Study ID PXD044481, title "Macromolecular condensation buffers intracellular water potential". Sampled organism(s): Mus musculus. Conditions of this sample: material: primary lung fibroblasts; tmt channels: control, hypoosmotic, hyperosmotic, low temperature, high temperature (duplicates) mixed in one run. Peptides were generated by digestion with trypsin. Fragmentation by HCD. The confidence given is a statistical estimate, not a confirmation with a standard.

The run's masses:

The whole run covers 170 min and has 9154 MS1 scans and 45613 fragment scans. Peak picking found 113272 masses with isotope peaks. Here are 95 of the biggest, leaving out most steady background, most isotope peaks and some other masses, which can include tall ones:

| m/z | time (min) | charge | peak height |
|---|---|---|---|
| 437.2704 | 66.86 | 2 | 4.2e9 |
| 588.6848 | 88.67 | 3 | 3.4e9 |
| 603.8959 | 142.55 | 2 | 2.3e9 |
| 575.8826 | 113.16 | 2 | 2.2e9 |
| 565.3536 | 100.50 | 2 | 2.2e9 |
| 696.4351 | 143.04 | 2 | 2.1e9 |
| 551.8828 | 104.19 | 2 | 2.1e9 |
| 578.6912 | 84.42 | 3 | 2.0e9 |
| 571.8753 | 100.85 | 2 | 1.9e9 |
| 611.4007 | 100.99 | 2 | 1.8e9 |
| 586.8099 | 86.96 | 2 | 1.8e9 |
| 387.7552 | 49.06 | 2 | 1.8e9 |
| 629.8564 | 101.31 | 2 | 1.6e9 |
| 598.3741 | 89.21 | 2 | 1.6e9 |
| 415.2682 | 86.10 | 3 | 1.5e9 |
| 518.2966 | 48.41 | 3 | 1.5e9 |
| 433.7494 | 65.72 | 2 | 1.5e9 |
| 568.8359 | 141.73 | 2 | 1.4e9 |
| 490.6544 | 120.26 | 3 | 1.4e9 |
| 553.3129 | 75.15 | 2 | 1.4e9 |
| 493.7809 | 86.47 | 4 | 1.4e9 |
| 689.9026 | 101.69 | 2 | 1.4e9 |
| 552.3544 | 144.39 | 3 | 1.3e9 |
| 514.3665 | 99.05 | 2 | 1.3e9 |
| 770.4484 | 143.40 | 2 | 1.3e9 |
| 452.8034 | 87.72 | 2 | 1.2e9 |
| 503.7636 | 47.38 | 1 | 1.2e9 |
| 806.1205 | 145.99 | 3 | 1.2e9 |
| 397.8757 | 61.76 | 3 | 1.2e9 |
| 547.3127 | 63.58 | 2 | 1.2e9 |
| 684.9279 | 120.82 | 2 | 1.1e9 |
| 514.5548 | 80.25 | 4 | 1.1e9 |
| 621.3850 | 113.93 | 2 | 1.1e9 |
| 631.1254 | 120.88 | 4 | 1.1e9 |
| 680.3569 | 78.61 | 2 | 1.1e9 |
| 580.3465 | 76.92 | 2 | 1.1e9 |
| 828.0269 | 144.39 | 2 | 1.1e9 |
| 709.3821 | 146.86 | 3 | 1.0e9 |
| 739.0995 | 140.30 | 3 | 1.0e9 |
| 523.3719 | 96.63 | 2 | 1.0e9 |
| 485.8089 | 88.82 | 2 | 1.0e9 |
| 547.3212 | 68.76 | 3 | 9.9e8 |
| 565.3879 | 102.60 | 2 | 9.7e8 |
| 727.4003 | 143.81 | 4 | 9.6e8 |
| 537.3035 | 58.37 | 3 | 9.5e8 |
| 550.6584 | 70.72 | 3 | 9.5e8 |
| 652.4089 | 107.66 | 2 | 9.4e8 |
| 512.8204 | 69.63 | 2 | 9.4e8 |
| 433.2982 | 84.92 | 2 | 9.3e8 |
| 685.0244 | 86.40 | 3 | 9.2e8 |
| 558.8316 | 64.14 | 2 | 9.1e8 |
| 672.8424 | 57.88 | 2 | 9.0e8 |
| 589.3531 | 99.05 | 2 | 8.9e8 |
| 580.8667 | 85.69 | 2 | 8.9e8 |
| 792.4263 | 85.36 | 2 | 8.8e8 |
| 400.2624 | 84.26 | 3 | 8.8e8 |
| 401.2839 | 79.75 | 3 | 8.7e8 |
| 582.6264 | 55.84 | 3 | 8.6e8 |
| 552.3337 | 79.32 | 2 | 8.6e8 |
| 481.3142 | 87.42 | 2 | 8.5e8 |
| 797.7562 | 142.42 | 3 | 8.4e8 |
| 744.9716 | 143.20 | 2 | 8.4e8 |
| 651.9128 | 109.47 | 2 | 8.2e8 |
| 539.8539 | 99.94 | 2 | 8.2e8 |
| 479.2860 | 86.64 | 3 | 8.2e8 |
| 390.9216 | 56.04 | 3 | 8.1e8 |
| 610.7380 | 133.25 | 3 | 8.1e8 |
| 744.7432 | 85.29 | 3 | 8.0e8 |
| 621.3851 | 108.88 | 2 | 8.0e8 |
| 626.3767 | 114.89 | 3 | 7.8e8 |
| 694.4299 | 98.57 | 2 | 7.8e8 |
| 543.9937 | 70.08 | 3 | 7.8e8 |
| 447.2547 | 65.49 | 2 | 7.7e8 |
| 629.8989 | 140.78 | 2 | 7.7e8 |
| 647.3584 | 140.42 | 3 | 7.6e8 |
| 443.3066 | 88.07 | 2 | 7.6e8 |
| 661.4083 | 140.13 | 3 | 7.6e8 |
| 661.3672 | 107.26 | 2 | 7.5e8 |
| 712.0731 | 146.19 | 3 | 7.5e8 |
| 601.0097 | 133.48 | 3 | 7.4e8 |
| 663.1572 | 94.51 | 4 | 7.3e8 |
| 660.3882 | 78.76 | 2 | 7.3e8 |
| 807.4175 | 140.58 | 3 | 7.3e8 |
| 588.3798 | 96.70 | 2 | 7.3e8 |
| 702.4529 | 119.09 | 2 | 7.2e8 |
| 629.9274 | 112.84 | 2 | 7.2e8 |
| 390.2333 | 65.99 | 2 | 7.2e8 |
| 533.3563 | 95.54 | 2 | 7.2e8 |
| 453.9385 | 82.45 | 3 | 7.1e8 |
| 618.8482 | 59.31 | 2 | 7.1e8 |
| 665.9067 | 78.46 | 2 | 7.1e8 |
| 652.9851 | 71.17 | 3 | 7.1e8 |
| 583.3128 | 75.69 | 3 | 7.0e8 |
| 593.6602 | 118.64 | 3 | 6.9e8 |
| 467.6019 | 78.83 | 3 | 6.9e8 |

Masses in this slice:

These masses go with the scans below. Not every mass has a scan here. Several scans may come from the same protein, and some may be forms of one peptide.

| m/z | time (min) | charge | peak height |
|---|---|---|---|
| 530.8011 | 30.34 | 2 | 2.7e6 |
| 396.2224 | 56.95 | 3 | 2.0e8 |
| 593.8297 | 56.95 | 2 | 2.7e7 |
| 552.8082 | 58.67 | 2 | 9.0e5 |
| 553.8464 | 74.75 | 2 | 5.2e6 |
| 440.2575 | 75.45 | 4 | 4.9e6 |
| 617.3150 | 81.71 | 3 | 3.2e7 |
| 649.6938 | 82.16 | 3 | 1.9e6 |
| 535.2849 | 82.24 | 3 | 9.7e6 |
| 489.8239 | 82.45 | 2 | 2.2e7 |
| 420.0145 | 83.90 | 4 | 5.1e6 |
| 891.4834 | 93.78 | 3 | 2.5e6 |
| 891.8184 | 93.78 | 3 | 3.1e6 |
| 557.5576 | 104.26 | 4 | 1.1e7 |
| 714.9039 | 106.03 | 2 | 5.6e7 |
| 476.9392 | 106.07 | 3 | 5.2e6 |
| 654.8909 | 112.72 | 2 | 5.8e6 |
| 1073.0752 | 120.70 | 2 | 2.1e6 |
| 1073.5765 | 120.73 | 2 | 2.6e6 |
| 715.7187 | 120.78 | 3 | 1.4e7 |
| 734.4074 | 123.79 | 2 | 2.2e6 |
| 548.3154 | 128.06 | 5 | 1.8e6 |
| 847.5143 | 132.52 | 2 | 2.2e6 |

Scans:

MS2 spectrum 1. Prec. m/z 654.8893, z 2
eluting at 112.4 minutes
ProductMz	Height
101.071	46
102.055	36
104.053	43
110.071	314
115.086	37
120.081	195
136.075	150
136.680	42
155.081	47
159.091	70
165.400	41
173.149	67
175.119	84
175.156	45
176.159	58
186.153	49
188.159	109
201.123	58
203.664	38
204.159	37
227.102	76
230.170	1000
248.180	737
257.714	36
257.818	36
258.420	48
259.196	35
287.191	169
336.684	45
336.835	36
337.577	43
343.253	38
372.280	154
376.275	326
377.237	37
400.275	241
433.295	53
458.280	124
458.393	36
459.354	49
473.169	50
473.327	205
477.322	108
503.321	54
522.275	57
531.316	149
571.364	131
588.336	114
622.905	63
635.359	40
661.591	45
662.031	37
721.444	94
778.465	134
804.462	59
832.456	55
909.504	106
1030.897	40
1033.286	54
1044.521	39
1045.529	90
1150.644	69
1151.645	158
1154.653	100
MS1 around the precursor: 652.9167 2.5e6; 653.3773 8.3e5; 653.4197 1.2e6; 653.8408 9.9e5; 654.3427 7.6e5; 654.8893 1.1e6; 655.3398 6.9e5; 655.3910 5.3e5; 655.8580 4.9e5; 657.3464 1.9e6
Peptide call: [TMT6plex]-GLMGPFTK[TMT6plex] - 99%
Protein: Alpha-aminoadipic semialdehyde synthase, mitochondrial (Aass, Q99K67)
Ion assignments: 104.053 -> M immonium, 120.081 -> F immonium, 230.170 -> cleaved tag, 259.196 -> a1, 287.191 -> b1, 372.280 -> a2, 376.275 -> y1, 400.275 -> b2, 477.322 -> y2, 503.321 -> a3, 531.316 -> b3, 588.336 -> b4, 721.444 -> y4, 778.465 -> y5, 804.462 -> a6, 832.456 -> b6, 909.504 -> y6

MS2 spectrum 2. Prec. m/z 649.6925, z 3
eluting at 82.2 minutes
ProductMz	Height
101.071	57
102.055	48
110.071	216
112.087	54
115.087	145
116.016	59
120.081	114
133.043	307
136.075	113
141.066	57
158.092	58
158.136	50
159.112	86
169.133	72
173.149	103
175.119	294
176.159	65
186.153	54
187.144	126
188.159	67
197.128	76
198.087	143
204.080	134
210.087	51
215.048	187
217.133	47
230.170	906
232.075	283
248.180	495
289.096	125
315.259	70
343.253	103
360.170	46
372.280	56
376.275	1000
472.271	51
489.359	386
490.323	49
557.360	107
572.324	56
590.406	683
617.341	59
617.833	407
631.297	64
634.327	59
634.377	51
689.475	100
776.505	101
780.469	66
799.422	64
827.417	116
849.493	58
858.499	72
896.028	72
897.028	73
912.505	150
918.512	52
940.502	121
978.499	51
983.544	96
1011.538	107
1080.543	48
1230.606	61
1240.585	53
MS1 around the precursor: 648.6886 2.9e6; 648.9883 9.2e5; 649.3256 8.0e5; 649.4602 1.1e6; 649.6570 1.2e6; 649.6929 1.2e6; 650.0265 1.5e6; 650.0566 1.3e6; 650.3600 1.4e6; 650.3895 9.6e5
Peptide call: AC[Carbamidomethyl]GVSRPVIAC[Carbamidomethyl]SVTIK[TMT6plex] - 99%
Protein: NHP2-like protein 1 (Snu13, Q9D0T1)
Ion assignments: 112.087 -> R-NH3 immonium, 133.043 -> C(cam) immonium, 204.080 -> a2, 230.170 -> cleaved tag, 232.075 -> b2, 289.096 -> b3, 376.275 -> y1, 489.359 -> y2, 590.406 -> y3, 631.297 -> b6, 689.475 -> y4, 776.505 -> y5, 799.422 -> a8, 827.417 -> b8, 849.493 -> y14-H2O++, 858.499 -> y14++, 912.505 -> a9, 940.502 -> b9, 983.544 -> a10, 1011.538 -> b10, 1240.585 -> b12-H2O

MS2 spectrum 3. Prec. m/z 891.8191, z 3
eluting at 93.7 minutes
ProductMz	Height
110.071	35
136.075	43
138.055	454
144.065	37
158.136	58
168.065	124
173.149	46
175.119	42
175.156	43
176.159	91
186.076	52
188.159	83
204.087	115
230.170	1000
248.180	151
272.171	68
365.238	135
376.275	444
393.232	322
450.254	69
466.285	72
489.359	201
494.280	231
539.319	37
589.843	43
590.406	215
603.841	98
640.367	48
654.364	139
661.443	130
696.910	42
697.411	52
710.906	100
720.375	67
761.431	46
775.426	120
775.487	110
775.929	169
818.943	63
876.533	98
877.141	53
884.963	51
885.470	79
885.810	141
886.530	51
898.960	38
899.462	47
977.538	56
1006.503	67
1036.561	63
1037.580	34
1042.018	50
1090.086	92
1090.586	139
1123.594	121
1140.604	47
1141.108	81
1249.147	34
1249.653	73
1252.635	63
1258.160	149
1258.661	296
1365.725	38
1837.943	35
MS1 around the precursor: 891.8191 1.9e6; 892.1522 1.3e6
Peptide call: [TMT6plex]-YTPEK[TMT6plex]ETLESC[Carbamidomethyl]TNATLK[TMT6plex] selected as M+1 - 99%
Protein: Cationic amino acid transporter 2 (Slc7a2, P18581)
Ion assignments: 136.075 -> Y immonium, 230.170 -> cleaved tag, 365.238 -> a1, 376.275 -> y1, 393.232 -> b1, 466.285 -> a2, 489.359 -> y2, 494.280 -> b2, 539.319 -> b5++, 590.406 -> y3, 603.841 -> b6++, 654.364 -> b7++, 661.443 -> y4, 710.906 -> b8++, 720.375 -> b4, 775.426 -> b9++, 775.487 -> y5, 775.929 -> b9++ 13C, 818.943 -> b10++, 876.533 -> y6, 885.810 -> parent-NH3+++, 898.960 -> b11++, 899.462 -> b11++ 13C, 1006.503 -> b13++, 1036.561 -> y7, 1042.018 -> b14++, 1090.086 -> y15++, 1090.586 -> y15++ 13C, 1123.594 -> y8, 1140.604 -> y16++, 1141.108 -> y16++ 13C, 1252.635 -> y9, 1365.725 -> y10

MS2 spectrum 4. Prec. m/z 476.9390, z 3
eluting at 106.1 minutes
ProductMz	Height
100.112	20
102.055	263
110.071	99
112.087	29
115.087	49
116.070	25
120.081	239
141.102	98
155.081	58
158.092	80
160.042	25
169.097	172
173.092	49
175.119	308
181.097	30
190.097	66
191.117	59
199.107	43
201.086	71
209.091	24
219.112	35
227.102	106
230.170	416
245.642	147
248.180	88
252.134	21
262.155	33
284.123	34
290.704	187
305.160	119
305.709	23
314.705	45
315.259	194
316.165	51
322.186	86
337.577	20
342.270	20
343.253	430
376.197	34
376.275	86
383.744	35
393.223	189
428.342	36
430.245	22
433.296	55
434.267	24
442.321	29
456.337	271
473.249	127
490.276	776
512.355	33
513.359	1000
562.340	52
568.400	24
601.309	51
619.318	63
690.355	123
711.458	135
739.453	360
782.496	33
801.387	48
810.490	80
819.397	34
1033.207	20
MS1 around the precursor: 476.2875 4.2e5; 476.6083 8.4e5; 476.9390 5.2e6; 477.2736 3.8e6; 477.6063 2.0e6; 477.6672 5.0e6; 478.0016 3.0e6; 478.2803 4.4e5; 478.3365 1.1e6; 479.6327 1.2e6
Peptide call: [TMT6plex]-ILGPEAEPAFR - 99%
Protein: Probable glutathione peroxidase 8 (Gpx8, Q9D7B7)
Ion assignments: 102.055 -> E immonium, 112.087 -> R-NH3 immonium, 120.081 -> F immonium, 141.102 -> int(PA-CO), 155.081 -> int(GP), 158.092 -> y1-NH3, 169.097 -> int(PA), 173.092 -> int(EA-CO), 175.119 -> y1, 191.117 -> int(AF-CO), 199.107 -> int(PE-CO), 201.086 -> int(EA), 209.091 -> int(PE-H2O), 219.112 -> int(AF), 227.102 -> int(PE), 230.170 -> cleaved tag, 245.642 -> y4++, 284.123 -> int(GPE), 305.160 -> y2-NH3, 315.259 -> a1, 316.165 -> int(PAF), 322.186 -> y2, 343.253 -> b1, 376.197 -> y3-NH3, 393.223 -> y3, 428.342 -> a2, 456.337 -> b2, 473.249 -> y4-NH3, 490.276 -> y4, 513.359 -> b3, 601.309 -> y5-H2O, 619.318 -> y5, 690.355 -> y6, 711.458 -> a5, 739.453 -> b5, 782.496 -> a6, 801.387 -> y7-H2O, 810.490 -> b6, 819.397 -> y7

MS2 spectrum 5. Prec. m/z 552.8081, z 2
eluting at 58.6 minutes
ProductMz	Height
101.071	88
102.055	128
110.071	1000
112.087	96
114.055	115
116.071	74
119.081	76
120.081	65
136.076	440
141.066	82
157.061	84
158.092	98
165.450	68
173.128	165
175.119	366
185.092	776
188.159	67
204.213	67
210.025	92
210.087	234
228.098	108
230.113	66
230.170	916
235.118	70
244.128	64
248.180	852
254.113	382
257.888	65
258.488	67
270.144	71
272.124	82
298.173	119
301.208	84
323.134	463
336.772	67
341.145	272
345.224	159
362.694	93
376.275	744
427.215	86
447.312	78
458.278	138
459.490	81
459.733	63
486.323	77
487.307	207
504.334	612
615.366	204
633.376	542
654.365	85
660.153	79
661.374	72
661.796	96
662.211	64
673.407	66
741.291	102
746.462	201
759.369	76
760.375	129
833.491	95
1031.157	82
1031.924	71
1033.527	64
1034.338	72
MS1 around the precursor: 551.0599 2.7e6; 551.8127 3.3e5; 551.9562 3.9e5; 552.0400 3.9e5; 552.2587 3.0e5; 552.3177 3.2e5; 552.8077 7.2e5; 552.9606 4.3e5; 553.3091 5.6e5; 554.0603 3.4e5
Peptide call: [Acetyl]-AASSLEQK[TMT6plex] - 99%
Protein: Dual specificity mitogen-activated protein kinase kinase 7 (Map2k7, Q8CE90)
Ion assignments: 101.071 -> Q immonium, 102.055 -> E immonium, 114.055 -> b1, 185.092 -> b2, 230.170 -> cleaved tag, 244.128 -> a3, 254.113 -> b3-H2O, 272.124 -> b3, 341.145 -> b4-H2O, 376.275 -> y1, 486.323 -> y2-H2O, 487.307 -> y2-NH3, 504.334 -> y2, 615.366 -> y3-H2O, 633.376 -> y3, 746.462 -> y4, 833.491 -> y5

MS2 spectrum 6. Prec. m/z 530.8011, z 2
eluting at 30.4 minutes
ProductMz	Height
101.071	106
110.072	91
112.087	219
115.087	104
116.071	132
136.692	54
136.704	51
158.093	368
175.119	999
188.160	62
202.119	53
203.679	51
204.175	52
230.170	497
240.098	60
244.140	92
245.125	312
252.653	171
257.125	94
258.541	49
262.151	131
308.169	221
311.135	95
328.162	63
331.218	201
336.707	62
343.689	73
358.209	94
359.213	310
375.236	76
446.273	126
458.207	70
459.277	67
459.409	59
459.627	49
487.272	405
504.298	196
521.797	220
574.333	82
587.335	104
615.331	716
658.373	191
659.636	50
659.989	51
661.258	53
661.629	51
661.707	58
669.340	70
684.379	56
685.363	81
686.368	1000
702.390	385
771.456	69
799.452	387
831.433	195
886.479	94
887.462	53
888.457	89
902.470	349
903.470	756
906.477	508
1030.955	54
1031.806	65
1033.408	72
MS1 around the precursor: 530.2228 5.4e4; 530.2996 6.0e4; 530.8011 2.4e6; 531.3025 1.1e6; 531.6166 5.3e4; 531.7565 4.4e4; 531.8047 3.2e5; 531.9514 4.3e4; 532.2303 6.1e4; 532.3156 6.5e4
Peptide call: [TMT6plex]-EQQALSR - 99%
Protein: Procollagen galactosyltransferase 1 (Colgalt1, Q8K297)
Ion assignments: 101.071 -> Q immonium, 112.087 -> R-NH3 immonium, 158.093 -> y1-NH3, 175.119 -> y1, 230.170 -> cleaved tag, 244.140 -> y2-H2O, 245.125 -> y2-NH3, 257.125 -> int(QQ), 262.151 -> y2, 328.162 -> int(QQA), 331.218 -> a1, 358.209 -> y3-NH3, 359.213 -> b1, 375.236 -> y3, 446.273 -> y4, 459.277 -> a2, 487.272 -> b2, 521.797 -> parent-H2O++, 574.333 -> y5, 587.335 -> a3, 615.331 -> b3, 658.373 -> a4, 669.340 -> b4-NH3, 684.379 -> y6-H2O, 685.363 -> y6-NH3, 686.368 -> b4, 702.390 -> y6, 771.456 -> a5, 799.452 -> b5, 886.479 -> b6

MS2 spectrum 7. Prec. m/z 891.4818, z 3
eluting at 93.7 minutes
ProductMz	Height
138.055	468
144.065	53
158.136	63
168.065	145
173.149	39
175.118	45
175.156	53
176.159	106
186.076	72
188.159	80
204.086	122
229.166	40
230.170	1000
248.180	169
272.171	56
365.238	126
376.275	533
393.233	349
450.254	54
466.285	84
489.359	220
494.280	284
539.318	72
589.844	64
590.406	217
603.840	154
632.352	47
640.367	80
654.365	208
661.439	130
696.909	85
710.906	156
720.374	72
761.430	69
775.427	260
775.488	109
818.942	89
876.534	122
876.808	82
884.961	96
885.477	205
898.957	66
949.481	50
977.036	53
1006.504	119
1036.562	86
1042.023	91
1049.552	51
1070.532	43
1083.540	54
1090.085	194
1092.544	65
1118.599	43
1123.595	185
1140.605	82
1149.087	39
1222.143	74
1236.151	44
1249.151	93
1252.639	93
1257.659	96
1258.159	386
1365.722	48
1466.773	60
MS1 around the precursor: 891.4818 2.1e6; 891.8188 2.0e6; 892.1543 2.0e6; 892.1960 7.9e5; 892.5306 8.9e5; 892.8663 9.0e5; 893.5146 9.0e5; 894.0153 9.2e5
Peptide call: [TMT6plex]-YTPEK[TMT6plex]ETLESC[Carbamidomethyl]TNATLK[TMT6plex] - 99%
Protein: Cationic amino acid transporter 2 (Slc7a2, P18581)
Ion assignments: 230.170 -> cleaved tag, 365.238 -> a1, 376.275 -> y1, 393.233 -> b1, 466.285 -> a2, 489.359 -> y2, 494.280 -> b2, 539.318 -> b5++, 590.406 -> y3, 603.840 -> b6++, 654.365 -> b7++, 661.439 -> y4, 710.906 -> b8++, 720.374 -> b4, 775.427 -> b9++, 775.488 -> y5, 818.942 -> b10++, 876.534 -> y6, 885.477 -> parent-H2O+++, 898.957 -> b11++, 949.481 -> b12++, 977.036 -> y13++, 1006.504 -> b13++, 1036.562 -> y7, 1042.023 -> b14++, 1083.540 -> b15-H2O++, 1090.085 -> y15++, 1092.544 -> b15++, 1123.595 -> y8, 1140.605 -> y16++, 1149.087 -> b16++, 1252.639 -> y9, 1365.722 -> y10, 1466.773 -> y11

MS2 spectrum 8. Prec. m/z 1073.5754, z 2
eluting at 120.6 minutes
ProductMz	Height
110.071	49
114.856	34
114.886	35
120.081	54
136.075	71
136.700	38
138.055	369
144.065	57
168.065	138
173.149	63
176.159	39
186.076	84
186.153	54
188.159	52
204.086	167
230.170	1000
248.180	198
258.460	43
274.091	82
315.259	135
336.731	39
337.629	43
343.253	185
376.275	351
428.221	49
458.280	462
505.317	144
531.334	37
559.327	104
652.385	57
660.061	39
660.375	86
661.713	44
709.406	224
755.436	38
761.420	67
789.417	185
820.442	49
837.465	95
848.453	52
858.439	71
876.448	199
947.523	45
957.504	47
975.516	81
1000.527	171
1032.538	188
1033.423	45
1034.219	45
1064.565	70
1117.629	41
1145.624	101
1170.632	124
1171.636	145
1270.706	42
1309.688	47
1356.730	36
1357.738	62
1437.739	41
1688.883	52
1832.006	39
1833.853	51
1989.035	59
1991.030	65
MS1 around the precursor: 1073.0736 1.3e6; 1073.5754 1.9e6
Peptide call: [TMT6plex]-LDTTESVGIYQGFEK[TMT6plex] selected as M+1 - 99%
Protein: Protein kinase C delta type (Prkcd, P28867)
Ion assignments: 120.081 -> F immonium, 136.075 -> Y immonium, 230.170 -> cleaved tag, 315.259 -> a1, 343.253 -> b1, 376.275 -> y1, 458.280 -> b2, 505.317 -> y2, 531.334 -> a3, 559.327 -> b3, 652.385 -> y3, 660.375 -> b4, 709.406 -> y4, 761.420 -> a5, 789.417 -> b5, 820.442 -> y5-NH3, 837.465 -> y5, 848.453 -> a6, 858.439 -> b6-H2O, 876.448 -> b6, 947.523 -> a7, 957.504 -> b7-H2O, 975.516 -> b7, 1000.527 -> y6, 1032.538 -> b8, 1064.565 -> parent-NH3++, 1117.629 -> a9, 1145.624 -> b9, 1170.632 -> y8, 1171.636 -> y8 13C, 1356.730 -> y10, 1357.738 -> y10 13C

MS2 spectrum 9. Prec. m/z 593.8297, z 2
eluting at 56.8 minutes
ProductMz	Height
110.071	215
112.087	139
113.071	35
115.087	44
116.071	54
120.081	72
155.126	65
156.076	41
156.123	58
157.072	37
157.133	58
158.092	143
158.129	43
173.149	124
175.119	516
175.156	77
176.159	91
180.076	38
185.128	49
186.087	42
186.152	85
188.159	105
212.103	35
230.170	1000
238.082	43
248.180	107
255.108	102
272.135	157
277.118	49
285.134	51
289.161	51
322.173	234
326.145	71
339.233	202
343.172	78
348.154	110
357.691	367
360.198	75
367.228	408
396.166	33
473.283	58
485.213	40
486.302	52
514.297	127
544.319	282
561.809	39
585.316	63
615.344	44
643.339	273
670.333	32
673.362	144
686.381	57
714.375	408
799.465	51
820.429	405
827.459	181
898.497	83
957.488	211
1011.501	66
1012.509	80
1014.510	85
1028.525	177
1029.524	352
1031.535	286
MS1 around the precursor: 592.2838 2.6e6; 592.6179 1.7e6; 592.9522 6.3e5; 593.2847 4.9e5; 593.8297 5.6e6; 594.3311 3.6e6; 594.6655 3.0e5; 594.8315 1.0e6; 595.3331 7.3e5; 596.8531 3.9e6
Peptide call: [TMT6plex]-HFEALANR - 99%
Protein: Protein transport protein Sec23A (Sec23a, Q01405)
Ion assignments: 110.071 -> H immonium, 112.087 -> R-NH3 immonium, 120.081 -> F immonium, 157.133 -> int(AL-CO), 158.092 -> y1-NH3, 175.119 -> y1, 185.128 -> int(AL), 186.087 -> int(AN), 230.170 -> cleaved tag, 272.135 -> y2-NH3, 277.118 -> int(FE), 289.161 -> y2, 339.233 -> a1, 343.172 -> y3-NH3, 348.154 -> int(FEA), 357.691 -> b4++, 360.198 -> y3, 367.228 -> b1, 473.283 -> y4, 486.302 -> a2, 514.297 -> b2, 544.319 -> y5, 585.316 -> parent-NH3++, 615.344 -> a3, 643.339 -> b3, 673.362 -> y6, 686.381 -> a4, 714.375 -> b4, 799.465 -> a5, 820.429 -> y7, 827.459 -> b5, 898.497 -> b6

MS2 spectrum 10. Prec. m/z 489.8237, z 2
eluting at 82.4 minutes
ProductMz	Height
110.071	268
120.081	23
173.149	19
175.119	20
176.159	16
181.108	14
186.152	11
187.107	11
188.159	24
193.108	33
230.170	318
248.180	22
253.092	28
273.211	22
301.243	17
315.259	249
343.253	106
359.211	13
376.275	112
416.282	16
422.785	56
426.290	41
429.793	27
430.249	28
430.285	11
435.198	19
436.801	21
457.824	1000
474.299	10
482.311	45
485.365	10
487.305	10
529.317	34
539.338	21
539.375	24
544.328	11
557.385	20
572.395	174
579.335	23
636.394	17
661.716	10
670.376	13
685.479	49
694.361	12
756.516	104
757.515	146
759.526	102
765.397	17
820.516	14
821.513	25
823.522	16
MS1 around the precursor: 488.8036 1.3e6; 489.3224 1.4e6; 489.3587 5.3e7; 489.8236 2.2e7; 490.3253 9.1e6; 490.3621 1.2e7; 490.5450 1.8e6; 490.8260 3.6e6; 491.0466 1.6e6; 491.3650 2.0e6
Peptide call: unidentified

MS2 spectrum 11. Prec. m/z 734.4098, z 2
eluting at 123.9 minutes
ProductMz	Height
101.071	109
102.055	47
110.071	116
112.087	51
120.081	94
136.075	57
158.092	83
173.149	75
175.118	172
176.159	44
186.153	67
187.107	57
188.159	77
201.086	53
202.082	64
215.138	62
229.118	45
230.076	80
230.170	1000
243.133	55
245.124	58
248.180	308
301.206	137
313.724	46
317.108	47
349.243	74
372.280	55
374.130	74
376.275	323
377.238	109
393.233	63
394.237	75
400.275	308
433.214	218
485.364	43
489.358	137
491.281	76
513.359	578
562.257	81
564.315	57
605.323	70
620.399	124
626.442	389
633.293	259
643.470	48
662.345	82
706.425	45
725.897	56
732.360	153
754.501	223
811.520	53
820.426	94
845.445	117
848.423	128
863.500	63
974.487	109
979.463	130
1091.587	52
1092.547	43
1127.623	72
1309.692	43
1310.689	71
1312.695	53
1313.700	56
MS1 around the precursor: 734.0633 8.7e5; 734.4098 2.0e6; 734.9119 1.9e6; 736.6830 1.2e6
Peptide call: [TMT6plex]-FNNGWMIK[TMT6plex] - 99%
Protein: MIT domain-containing protein 1 (Mitd1, Q8VDV8)
Ion assignments: 120.081 -> F immonium, 230.170 -> cleaved tag, 349.243 -> a1, 376.275 -> y1, 377.238 -> b1, 489.358 -> y2, 491.281 -> b2, 605.323 -> b3, 620.399 -> y3, 662.345 -> b4, 725.897 -> parent-NH3++, 820.426 -> a5, 848.423 -> b5, 863.500 -> y5, 979.463 -> b6, 1091.587 -> y7, 1092.547 -> b7

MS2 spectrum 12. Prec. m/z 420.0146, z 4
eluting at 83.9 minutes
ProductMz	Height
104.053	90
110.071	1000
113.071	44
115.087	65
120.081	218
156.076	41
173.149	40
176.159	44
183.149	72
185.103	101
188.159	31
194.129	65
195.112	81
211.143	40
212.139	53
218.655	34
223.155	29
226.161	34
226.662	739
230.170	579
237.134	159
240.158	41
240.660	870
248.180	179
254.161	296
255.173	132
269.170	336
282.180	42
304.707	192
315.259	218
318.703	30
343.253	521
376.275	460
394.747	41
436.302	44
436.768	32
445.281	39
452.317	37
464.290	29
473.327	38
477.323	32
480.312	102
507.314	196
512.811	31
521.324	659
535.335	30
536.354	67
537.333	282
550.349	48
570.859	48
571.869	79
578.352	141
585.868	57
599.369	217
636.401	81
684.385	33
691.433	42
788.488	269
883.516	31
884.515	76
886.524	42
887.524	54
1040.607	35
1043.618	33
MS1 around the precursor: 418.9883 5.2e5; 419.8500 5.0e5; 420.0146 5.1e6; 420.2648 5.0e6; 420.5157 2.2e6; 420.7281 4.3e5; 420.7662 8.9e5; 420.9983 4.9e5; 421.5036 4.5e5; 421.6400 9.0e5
Peptide call: [TMT6plex]-LHGVPRPLAMK[TMT6plex] - 99%
Protein: Transcription factor GATA-6 (Gata6, Q61169) (or a close relative)
Ion assignments: 104.053 -> M immonium, 110.071 -> H immonium, 183.149 -> int(PL-CO), 211.143 -> int(PL), 230.170 -> cleaved tag, 240.660 -> b2++, 254.161 -> y2++, 269.170 -> b3++, 282.180 -> int(PLA), 315.259 -> a1, 318.703 -> b4++, 343.253 -> b1, 376.275 -> y1, 394.747 -> y5++, 436.768 -> b6-NH3++, 445.281 -> b6++, 452.317 -> a2, 480.312 -> b2, 507.314 -> y2, 512.811 -> y7-NH3++, 521.324 -> y7++, 535.335 -> int(PRPLA), 537.333 -> b3, 550.349 -> b8++, 570.859 -> y8++, 578.352 -> y3, 585.868 -> b9++, 599.369 -> y9++, 636.401 -> b4, 691.433 -> y4, 788.488 -> y5

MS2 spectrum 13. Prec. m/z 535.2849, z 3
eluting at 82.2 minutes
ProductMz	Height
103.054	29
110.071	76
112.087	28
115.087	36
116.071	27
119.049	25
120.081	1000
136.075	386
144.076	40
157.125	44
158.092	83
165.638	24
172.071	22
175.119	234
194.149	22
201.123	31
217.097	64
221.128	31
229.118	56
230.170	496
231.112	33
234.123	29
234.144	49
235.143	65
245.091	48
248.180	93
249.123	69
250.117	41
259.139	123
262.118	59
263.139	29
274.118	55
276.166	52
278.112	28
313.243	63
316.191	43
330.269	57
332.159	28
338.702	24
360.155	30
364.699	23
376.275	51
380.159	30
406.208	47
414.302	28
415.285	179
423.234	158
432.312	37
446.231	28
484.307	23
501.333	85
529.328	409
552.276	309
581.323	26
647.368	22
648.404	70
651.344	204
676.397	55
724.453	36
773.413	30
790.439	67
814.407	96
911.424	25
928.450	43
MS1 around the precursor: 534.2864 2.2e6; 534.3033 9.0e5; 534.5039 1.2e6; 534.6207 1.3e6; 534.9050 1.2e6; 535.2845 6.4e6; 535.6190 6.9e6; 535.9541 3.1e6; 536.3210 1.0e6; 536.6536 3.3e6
Peptide call: K[TMT6plex]GNFNYVEFTR - 90%; else [TMT6plex]-KGNFNYVEFTR - 10%
The site of the modification is ambiguous.
Protein: Myosin regulatory light polypeptide 9 (Myl9, Q9CQ19)
Ion assignments, assuming the first: 112.087 -> R-NH3 immonium, 120.081 -> F immonium, 136.075 -> Y immonium, 144.076 -> int(GN-CO), 158.092 -> y1-NH3, 172.071 -> int(GN), 175.119 -> y1, 201.123 -> int(VE-CO), 221.128 -> int(FT-CO), 229.118 -> int(VE), 230.170 -> cleaved tag, 231.112 -> int(FT-H2O), 234.123 -> int(NF-CO), 235.143 -> int(YV-CO), 249.123 -> int(FT), 250.117 -> int(NY-CO), 259.139 -> y2-NH3, 262.118 -> int(NF), 263.139 -> int(YV), 276.166 -> y2, 278.112 -> int(NY), 330.269 -> a1, 338.702 -> b4++, 406.208 -> y3-NH3, 415.285 -> b2, 423.234 -> y3, 501.333 -> a3, 529.328 -> b3, 552.276 -> y4, 648.404 -> a4, 651.344 -> y5, 676.397 -> b4, 773.413 -> b5-NH3, 790.439 -> b5, 814.407 -> y6, 911.424 -> y7-NH3, 928.450 -> y7

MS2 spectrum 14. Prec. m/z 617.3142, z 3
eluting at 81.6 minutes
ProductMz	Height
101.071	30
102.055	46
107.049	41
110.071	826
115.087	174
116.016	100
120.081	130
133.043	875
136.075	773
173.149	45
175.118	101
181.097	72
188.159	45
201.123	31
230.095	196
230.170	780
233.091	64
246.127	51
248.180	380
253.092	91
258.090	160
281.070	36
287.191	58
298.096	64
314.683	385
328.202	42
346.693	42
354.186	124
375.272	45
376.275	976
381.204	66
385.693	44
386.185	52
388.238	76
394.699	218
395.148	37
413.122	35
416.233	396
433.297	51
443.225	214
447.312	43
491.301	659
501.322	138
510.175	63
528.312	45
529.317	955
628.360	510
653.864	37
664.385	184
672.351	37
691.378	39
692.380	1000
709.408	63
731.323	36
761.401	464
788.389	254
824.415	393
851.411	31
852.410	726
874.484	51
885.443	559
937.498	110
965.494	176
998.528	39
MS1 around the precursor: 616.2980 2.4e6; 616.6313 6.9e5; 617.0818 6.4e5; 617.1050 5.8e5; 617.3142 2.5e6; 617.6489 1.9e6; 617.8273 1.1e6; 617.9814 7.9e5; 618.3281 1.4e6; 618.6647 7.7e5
Peptide call: [TMT6plex]-GELYC[Carbamidomethyl]LPC[Carbamidomethyl]HDK[TMT6plex] - 99%
Protein: LIM and senescent cell antigen-like-containing domain protein 1 (Lims1, Q99JW4) (or a close relative)
Ion assignments: 102.055 -> E immonium, 110.071 -> H immonium, 133.043 -> C(cam) immonium, 136.075 -> Y immonium, 230.095 -> int(PC[Carbamidomethyl]-CO), 230.170 -> cleaved tag, 253.092 -> int(HD), 258.090 -> int(PC[Carbamidomethyl]), 287.191 -> b1, 298.096 -> int(C[Carbamidomethyl]H), 314.683 -> y3++, 376.275 -> y1, 385.693 -> y4-H2O++, 386.185 -> y4-NH3++, 388.238 -> a2, 394.699 -> y4++, 395.148 -> int(PC[Carbamidomethyl]H), 413.122 -> int(C[Carbamidomethyl]HD), 416.233 -> b2, 443.225 -> y5++, 491.301 -> y2, 501.322 -> a3, 510.175 -> int(PC[Carbamidomethyl]HD), 529.317 -> b3, 628.360 -> y3, 664.385 -> a4, 692.380 -> b4, 788.389 -> y4, 824.415 -> a5, 852.410 -> b5, 885.443 -> y5, 937.498 -> a6, 965.494 -> b6, 998.528 -> y6

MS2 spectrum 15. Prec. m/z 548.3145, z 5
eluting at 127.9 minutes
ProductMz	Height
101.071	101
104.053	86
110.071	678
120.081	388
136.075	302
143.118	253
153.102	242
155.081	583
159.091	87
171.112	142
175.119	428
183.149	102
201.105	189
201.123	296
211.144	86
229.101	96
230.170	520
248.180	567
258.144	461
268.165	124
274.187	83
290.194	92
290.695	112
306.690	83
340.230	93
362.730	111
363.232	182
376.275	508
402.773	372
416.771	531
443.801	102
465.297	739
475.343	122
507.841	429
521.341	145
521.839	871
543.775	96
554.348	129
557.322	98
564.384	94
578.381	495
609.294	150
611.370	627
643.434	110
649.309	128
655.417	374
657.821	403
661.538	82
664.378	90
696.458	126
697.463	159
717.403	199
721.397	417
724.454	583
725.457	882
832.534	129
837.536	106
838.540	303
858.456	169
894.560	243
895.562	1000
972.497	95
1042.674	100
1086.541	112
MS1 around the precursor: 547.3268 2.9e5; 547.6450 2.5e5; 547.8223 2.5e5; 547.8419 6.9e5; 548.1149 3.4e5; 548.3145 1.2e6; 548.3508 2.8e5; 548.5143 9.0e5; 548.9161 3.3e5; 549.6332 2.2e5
Peptide call: [TMT6plex]-HRIPVPILPGLPMNNHGNYIVR selected as M+1 - 99%
Protein: Electron transfer flavoprotein-ubiquinone oxidoreductase, mitochondrial (Etfdh, Q921G7)
Ion assignments: 104.053 -> M immonium, 110.071 -> H immonium, 136.075 -> Y immonium, 175.119 -> y1, 230.170 -> cleaved tag, 268.165 -> int(LPG), 274.187 -> y2, 416.771 -> b5++, 465.297 -> b6++, 521.839 -> b7++, 543.775 -> y9++, 578.381 -> b8++, 609.294 -> y10++, 649.309 -> y11-NH3++, 655.417 -> b10++, 657.821 -> y11++, 664.378 -> y5, 721.397 -> y6, 832.534 -> b5, 858.456 -> y7, 972.497 -> y8, 1042.674 -> b7, 1086.541 -> y9

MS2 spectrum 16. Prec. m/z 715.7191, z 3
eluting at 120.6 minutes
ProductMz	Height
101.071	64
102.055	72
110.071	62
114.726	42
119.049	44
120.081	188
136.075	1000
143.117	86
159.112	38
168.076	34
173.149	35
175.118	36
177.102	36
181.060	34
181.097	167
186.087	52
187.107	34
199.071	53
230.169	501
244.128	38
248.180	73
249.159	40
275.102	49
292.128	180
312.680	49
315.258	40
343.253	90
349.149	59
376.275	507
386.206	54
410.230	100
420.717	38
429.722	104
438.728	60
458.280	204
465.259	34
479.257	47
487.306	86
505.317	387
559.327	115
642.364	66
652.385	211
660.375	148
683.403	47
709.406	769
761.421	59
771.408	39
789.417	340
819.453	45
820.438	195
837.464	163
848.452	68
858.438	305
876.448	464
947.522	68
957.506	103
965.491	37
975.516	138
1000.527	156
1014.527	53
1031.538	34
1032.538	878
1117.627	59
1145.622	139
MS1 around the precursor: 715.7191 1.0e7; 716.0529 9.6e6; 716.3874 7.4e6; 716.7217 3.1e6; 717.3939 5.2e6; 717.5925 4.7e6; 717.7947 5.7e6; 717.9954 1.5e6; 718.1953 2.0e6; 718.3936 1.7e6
Peptide call: [TMT6plex]-LDTTESVGIYQGFEK[TMT6plex] - 99%
Protein: Protein kinase C delta type (Prkcd, P28867)
Ion assignments: 101.071 -> Q immonium, 102.055 -> E immonium, 120.081 -> F immonium, 136.075 -> Y immonium, 159.112 -> int(SV-CO), 186.087 -> int(QG), 187.107 -> int(SV), 230.169 -> cleaved tag, 244.128 -> int(SVG), 292.128 -> int(YQ), 315.258 -> a1, 343.253 -> b1, 349.149 -> int(YQG), 376.275 -> y1, 410.230 -> y5-H2O++, 458.280 -> b2, 487.306 -> y2-H2O, 505.317 -> y2, 559.327 -> b3, 642.364 -> b4-H2O, 652.385 -> y3, 660.375 -> b4, 709.406 -> y4, 761.421 -> a5, 771.408 -> b5-H2O, 789.417 -> b5, 819.453 -> y5-H2O, 820.438 -> y5-NH3, 837.464 -> y5, 848.452 -> a6, 858.438 -> b6-H2O, 876.448 -> b6, 947.522 -> a7, 957.506 -> b7-H2O, 975.516 -> b7, 1000.527 -> y6, 1014.527 -> b8-H2O, 1032.538 -> b8, 1117.627 -> a9, 1145.622 -> b9

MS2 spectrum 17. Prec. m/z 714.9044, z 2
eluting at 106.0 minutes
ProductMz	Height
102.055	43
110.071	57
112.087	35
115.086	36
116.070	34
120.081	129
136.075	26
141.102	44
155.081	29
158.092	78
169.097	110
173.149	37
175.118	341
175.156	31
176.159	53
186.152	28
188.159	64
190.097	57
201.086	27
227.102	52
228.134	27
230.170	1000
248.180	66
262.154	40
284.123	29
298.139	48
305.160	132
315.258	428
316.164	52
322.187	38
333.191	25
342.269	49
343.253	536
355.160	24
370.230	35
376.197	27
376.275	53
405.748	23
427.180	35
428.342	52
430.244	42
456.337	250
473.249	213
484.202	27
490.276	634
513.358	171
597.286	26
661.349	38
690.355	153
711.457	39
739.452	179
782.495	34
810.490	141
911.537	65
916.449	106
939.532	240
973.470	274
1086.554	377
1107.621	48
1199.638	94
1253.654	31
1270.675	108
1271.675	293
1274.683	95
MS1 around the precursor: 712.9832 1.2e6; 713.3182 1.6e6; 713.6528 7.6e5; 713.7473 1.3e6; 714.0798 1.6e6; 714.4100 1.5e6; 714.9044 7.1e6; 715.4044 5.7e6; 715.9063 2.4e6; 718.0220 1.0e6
The same neutral mass as scan 4, at another charge and at about the same time. The peaks in common include scan 4's b2, b3, b5, b6, y1, y2, y4 and y6.
Peptide call: [TMT6plex]-ILGPEAEPAFR - 99%
Protein: Probable glutathione peroxidase 8 (Gpx8, Q9D7B7)
Ion assignments: 102.055 -> E immonium, 112.087 -> R-NH3 immonium, 120.081 -> F immonium, 141.102 -> int(PA-CO), 155.081 -> int(GP), 158.092 -> y1-NH3, 169.097 -> int(PA), 175.118 -> y1, 201.086 -> int(EA), 227.102 -> int(PE), 230.170 -> cleaved tag, 284.123 -> int(GPE), 298.139 -> int(PEA), 305.160 -> y2-NH3, 315.258 -> a1, 316.164 -> int(PAF), 322.187 -> y2, 343.253 -> b1, 355.160 -> int(GPEA), 376.197 -> y3-NH3, 427.180 -> int(PEAE), 428.342 -> a2, 456.337 -> b2, 473.249 -> y4-NH3, 490.276 -> y4, 513.358 -> b3, 690.355 -> y6, 711.457 -> a5, 739.452 -> b5, 782.495 -> a6, 810.490 -> b6, 911.537 -> a7, 916.449 -> y8, 939.532 -> b7, 973.470 -> y9, 1086.554 -> y10, 1107.621 -> b9

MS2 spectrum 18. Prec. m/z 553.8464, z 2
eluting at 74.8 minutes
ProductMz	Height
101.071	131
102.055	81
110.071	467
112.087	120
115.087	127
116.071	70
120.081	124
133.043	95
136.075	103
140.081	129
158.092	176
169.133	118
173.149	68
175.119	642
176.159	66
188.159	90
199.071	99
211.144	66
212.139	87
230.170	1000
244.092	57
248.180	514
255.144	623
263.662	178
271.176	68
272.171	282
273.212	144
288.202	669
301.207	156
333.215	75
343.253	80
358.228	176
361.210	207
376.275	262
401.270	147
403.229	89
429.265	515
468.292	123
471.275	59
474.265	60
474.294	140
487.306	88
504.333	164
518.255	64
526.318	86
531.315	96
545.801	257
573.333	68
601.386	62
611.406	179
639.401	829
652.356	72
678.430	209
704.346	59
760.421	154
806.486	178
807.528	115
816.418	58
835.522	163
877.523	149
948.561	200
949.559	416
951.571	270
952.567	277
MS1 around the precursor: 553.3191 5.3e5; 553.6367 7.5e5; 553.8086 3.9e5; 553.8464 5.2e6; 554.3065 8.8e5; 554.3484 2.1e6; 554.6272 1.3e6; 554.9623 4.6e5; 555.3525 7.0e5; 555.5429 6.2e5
Peptide call: [TMT6plex]-AGAPLPVPR - 99%
Protein: Transcription factor GATA-6 (Gata6, Q61169)
Ion assignments: 112.087 -> R-NH3 immonium, 158.092 -> y1-NH3, 175.119 -> y1, 230.170 -> cleaved tag, 255.144 -> y2-NH3, 272.171 -> y2, 273.212 -> a1, 301.207 -> b1, 358.228 -> b2, 401.270 -> a3, 429.265 -> b3, 468.292 -> y4, 526.318 -> b4, 611.406 -> a5, 639.401 -> b5, 678.430 -> y6, 806.486 -> y8, 807.528 -> a7, 835.522 -> b7

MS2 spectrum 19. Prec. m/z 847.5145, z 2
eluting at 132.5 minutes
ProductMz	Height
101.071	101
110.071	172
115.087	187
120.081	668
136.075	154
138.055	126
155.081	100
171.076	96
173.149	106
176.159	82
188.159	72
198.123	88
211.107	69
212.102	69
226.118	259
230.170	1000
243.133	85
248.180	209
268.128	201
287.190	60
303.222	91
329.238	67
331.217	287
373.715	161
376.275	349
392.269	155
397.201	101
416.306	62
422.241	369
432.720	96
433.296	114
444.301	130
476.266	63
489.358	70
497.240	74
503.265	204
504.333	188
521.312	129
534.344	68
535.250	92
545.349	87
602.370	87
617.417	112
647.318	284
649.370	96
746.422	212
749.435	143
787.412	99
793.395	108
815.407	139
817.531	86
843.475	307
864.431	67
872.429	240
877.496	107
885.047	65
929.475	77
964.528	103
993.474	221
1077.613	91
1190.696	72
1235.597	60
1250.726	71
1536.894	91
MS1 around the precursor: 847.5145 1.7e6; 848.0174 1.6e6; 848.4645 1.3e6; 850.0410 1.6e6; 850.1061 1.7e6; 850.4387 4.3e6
Peptide call: [TMT6plex]-TITGFQSLIQK[TMT6plex] - 99%
Protein: Myotubularin-related protein 10 (Mtmr10, Q7TPM9)
Ion assignments: 101.071 -> Q immonium, 120.081 -> F immonium, 230.170 -> cleaved tag, 303.222 -> a1, 331.217 -> b1, 376.275 -> y1, 416.306 -> a2, 444.301 -> b2, 504.333 -> y2, 545.349 -> b3, 602.370 -> b4, 617.417 -> y3, 749.435 -> b5, 817.531 -> y5, 877.496 -> b6, 964.528 -> b7, 1077.613 -> b8, 1190.696 -> b9, 1250.726 -> y9

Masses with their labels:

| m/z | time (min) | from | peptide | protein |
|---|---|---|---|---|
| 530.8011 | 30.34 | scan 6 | [TMT6plex]-EQQALSR | Colgalt1 |
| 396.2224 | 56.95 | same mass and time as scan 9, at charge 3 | [TMT6plex]-HFEALANR | Sec23a |
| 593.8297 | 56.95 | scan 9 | [TMT6plex]-HFEALANR | Sec23a |
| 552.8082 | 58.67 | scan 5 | [Acetyl]-AASSLEQK[TMT6plex] | Map2k7 |
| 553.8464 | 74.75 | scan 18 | [TMT6plex]-AGAPLPVPR | Gata6 |
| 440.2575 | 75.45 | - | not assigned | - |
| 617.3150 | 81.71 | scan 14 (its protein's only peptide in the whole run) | [TMT6plex]-GELYC[Carbamidomethyl]LPC[Carbamidomethyl]HDK[TMT6plex] | Lims1 (or a close relative) (rests on one peptide) |
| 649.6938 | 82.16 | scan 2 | AC[Carbamidomethyl]GVSRPVIAC[Carbamidomethyl]SVTIK[TMT6plex] | Snu13 |
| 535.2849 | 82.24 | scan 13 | K[TMT6plex]GNFNYVEFTR (site uncertain) | Myl9 |
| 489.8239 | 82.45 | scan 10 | not assigned | - |
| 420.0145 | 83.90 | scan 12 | [TMT6plex]-LHGVPRPLAMK[TMT6plex] | Gata6 (or a close relative) |
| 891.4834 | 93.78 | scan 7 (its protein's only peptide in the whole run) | [TMT6plex]-YTPEK[TMT6plex]ETLESC[Carbamidomethyl]TNATLK[TMT6plex] | Slc7a2 (rests on one peptide) |
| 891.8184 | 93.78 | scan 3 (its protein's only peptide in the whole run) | [TMT6plex]-YTPEK[TMT6plex]ETLESC[Carbamidomethyl]TNATLK[TMT6plex] selected as M+1 | Slc7a2 (rests on one peptide) |
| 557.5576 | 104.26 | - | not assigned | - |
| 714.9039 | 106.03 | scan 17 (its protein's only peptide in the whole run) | [TMT6plex]-ILGPEAEPAFR | Gpx8 (rests on one peptide) |
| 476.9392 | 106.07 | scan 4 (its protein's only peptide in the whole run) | [TMT6plex]-ILGPEAEPAFR | Gpx8 (rests on one peptide) |
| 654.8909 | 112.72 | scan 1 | [TMT6plex]-GLMGPFTK[TMT6plex] | Aass |
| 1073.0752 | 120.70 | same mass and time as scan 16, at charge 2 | [TMT6plex]-LDTTESVGIYQGFEK[TMT6plex] | Prkcd |
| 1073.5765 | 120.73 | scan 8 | [TMT6plex]-LDTTESVGIYQGFEK[TMT6plex] selected as M+1 | Prkcd |
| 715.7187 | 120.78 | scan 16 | [TMT6plex]-LDTTESVGIYQGFEK[TMT6plex] | Prkcd |
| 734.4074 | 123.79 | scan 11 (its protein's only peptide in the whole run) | [TMT6plex]-FNNGWMIK[TMT6plex] | Mitd1 (rests on one peptide) |
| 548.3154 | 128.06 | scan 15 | [TMT6plex]-HRIPVPILPGLPMNNHGNYIVR selected as M+1 | Etfdh |
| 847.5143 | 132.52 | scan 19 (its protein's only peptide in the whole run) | [TMT6plex]-TITGFQSLIQK[TMT6plex] | Mtmr10 (rests on one peptide) |

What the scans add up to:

- Scans 12 and 18: 2 peptides of Transcription factor GATA-6 (Gata6, Q61169). These scans cover residues 360-368 and 468-478 of its 589 residues. 1 of the peptides could also come from a close relative.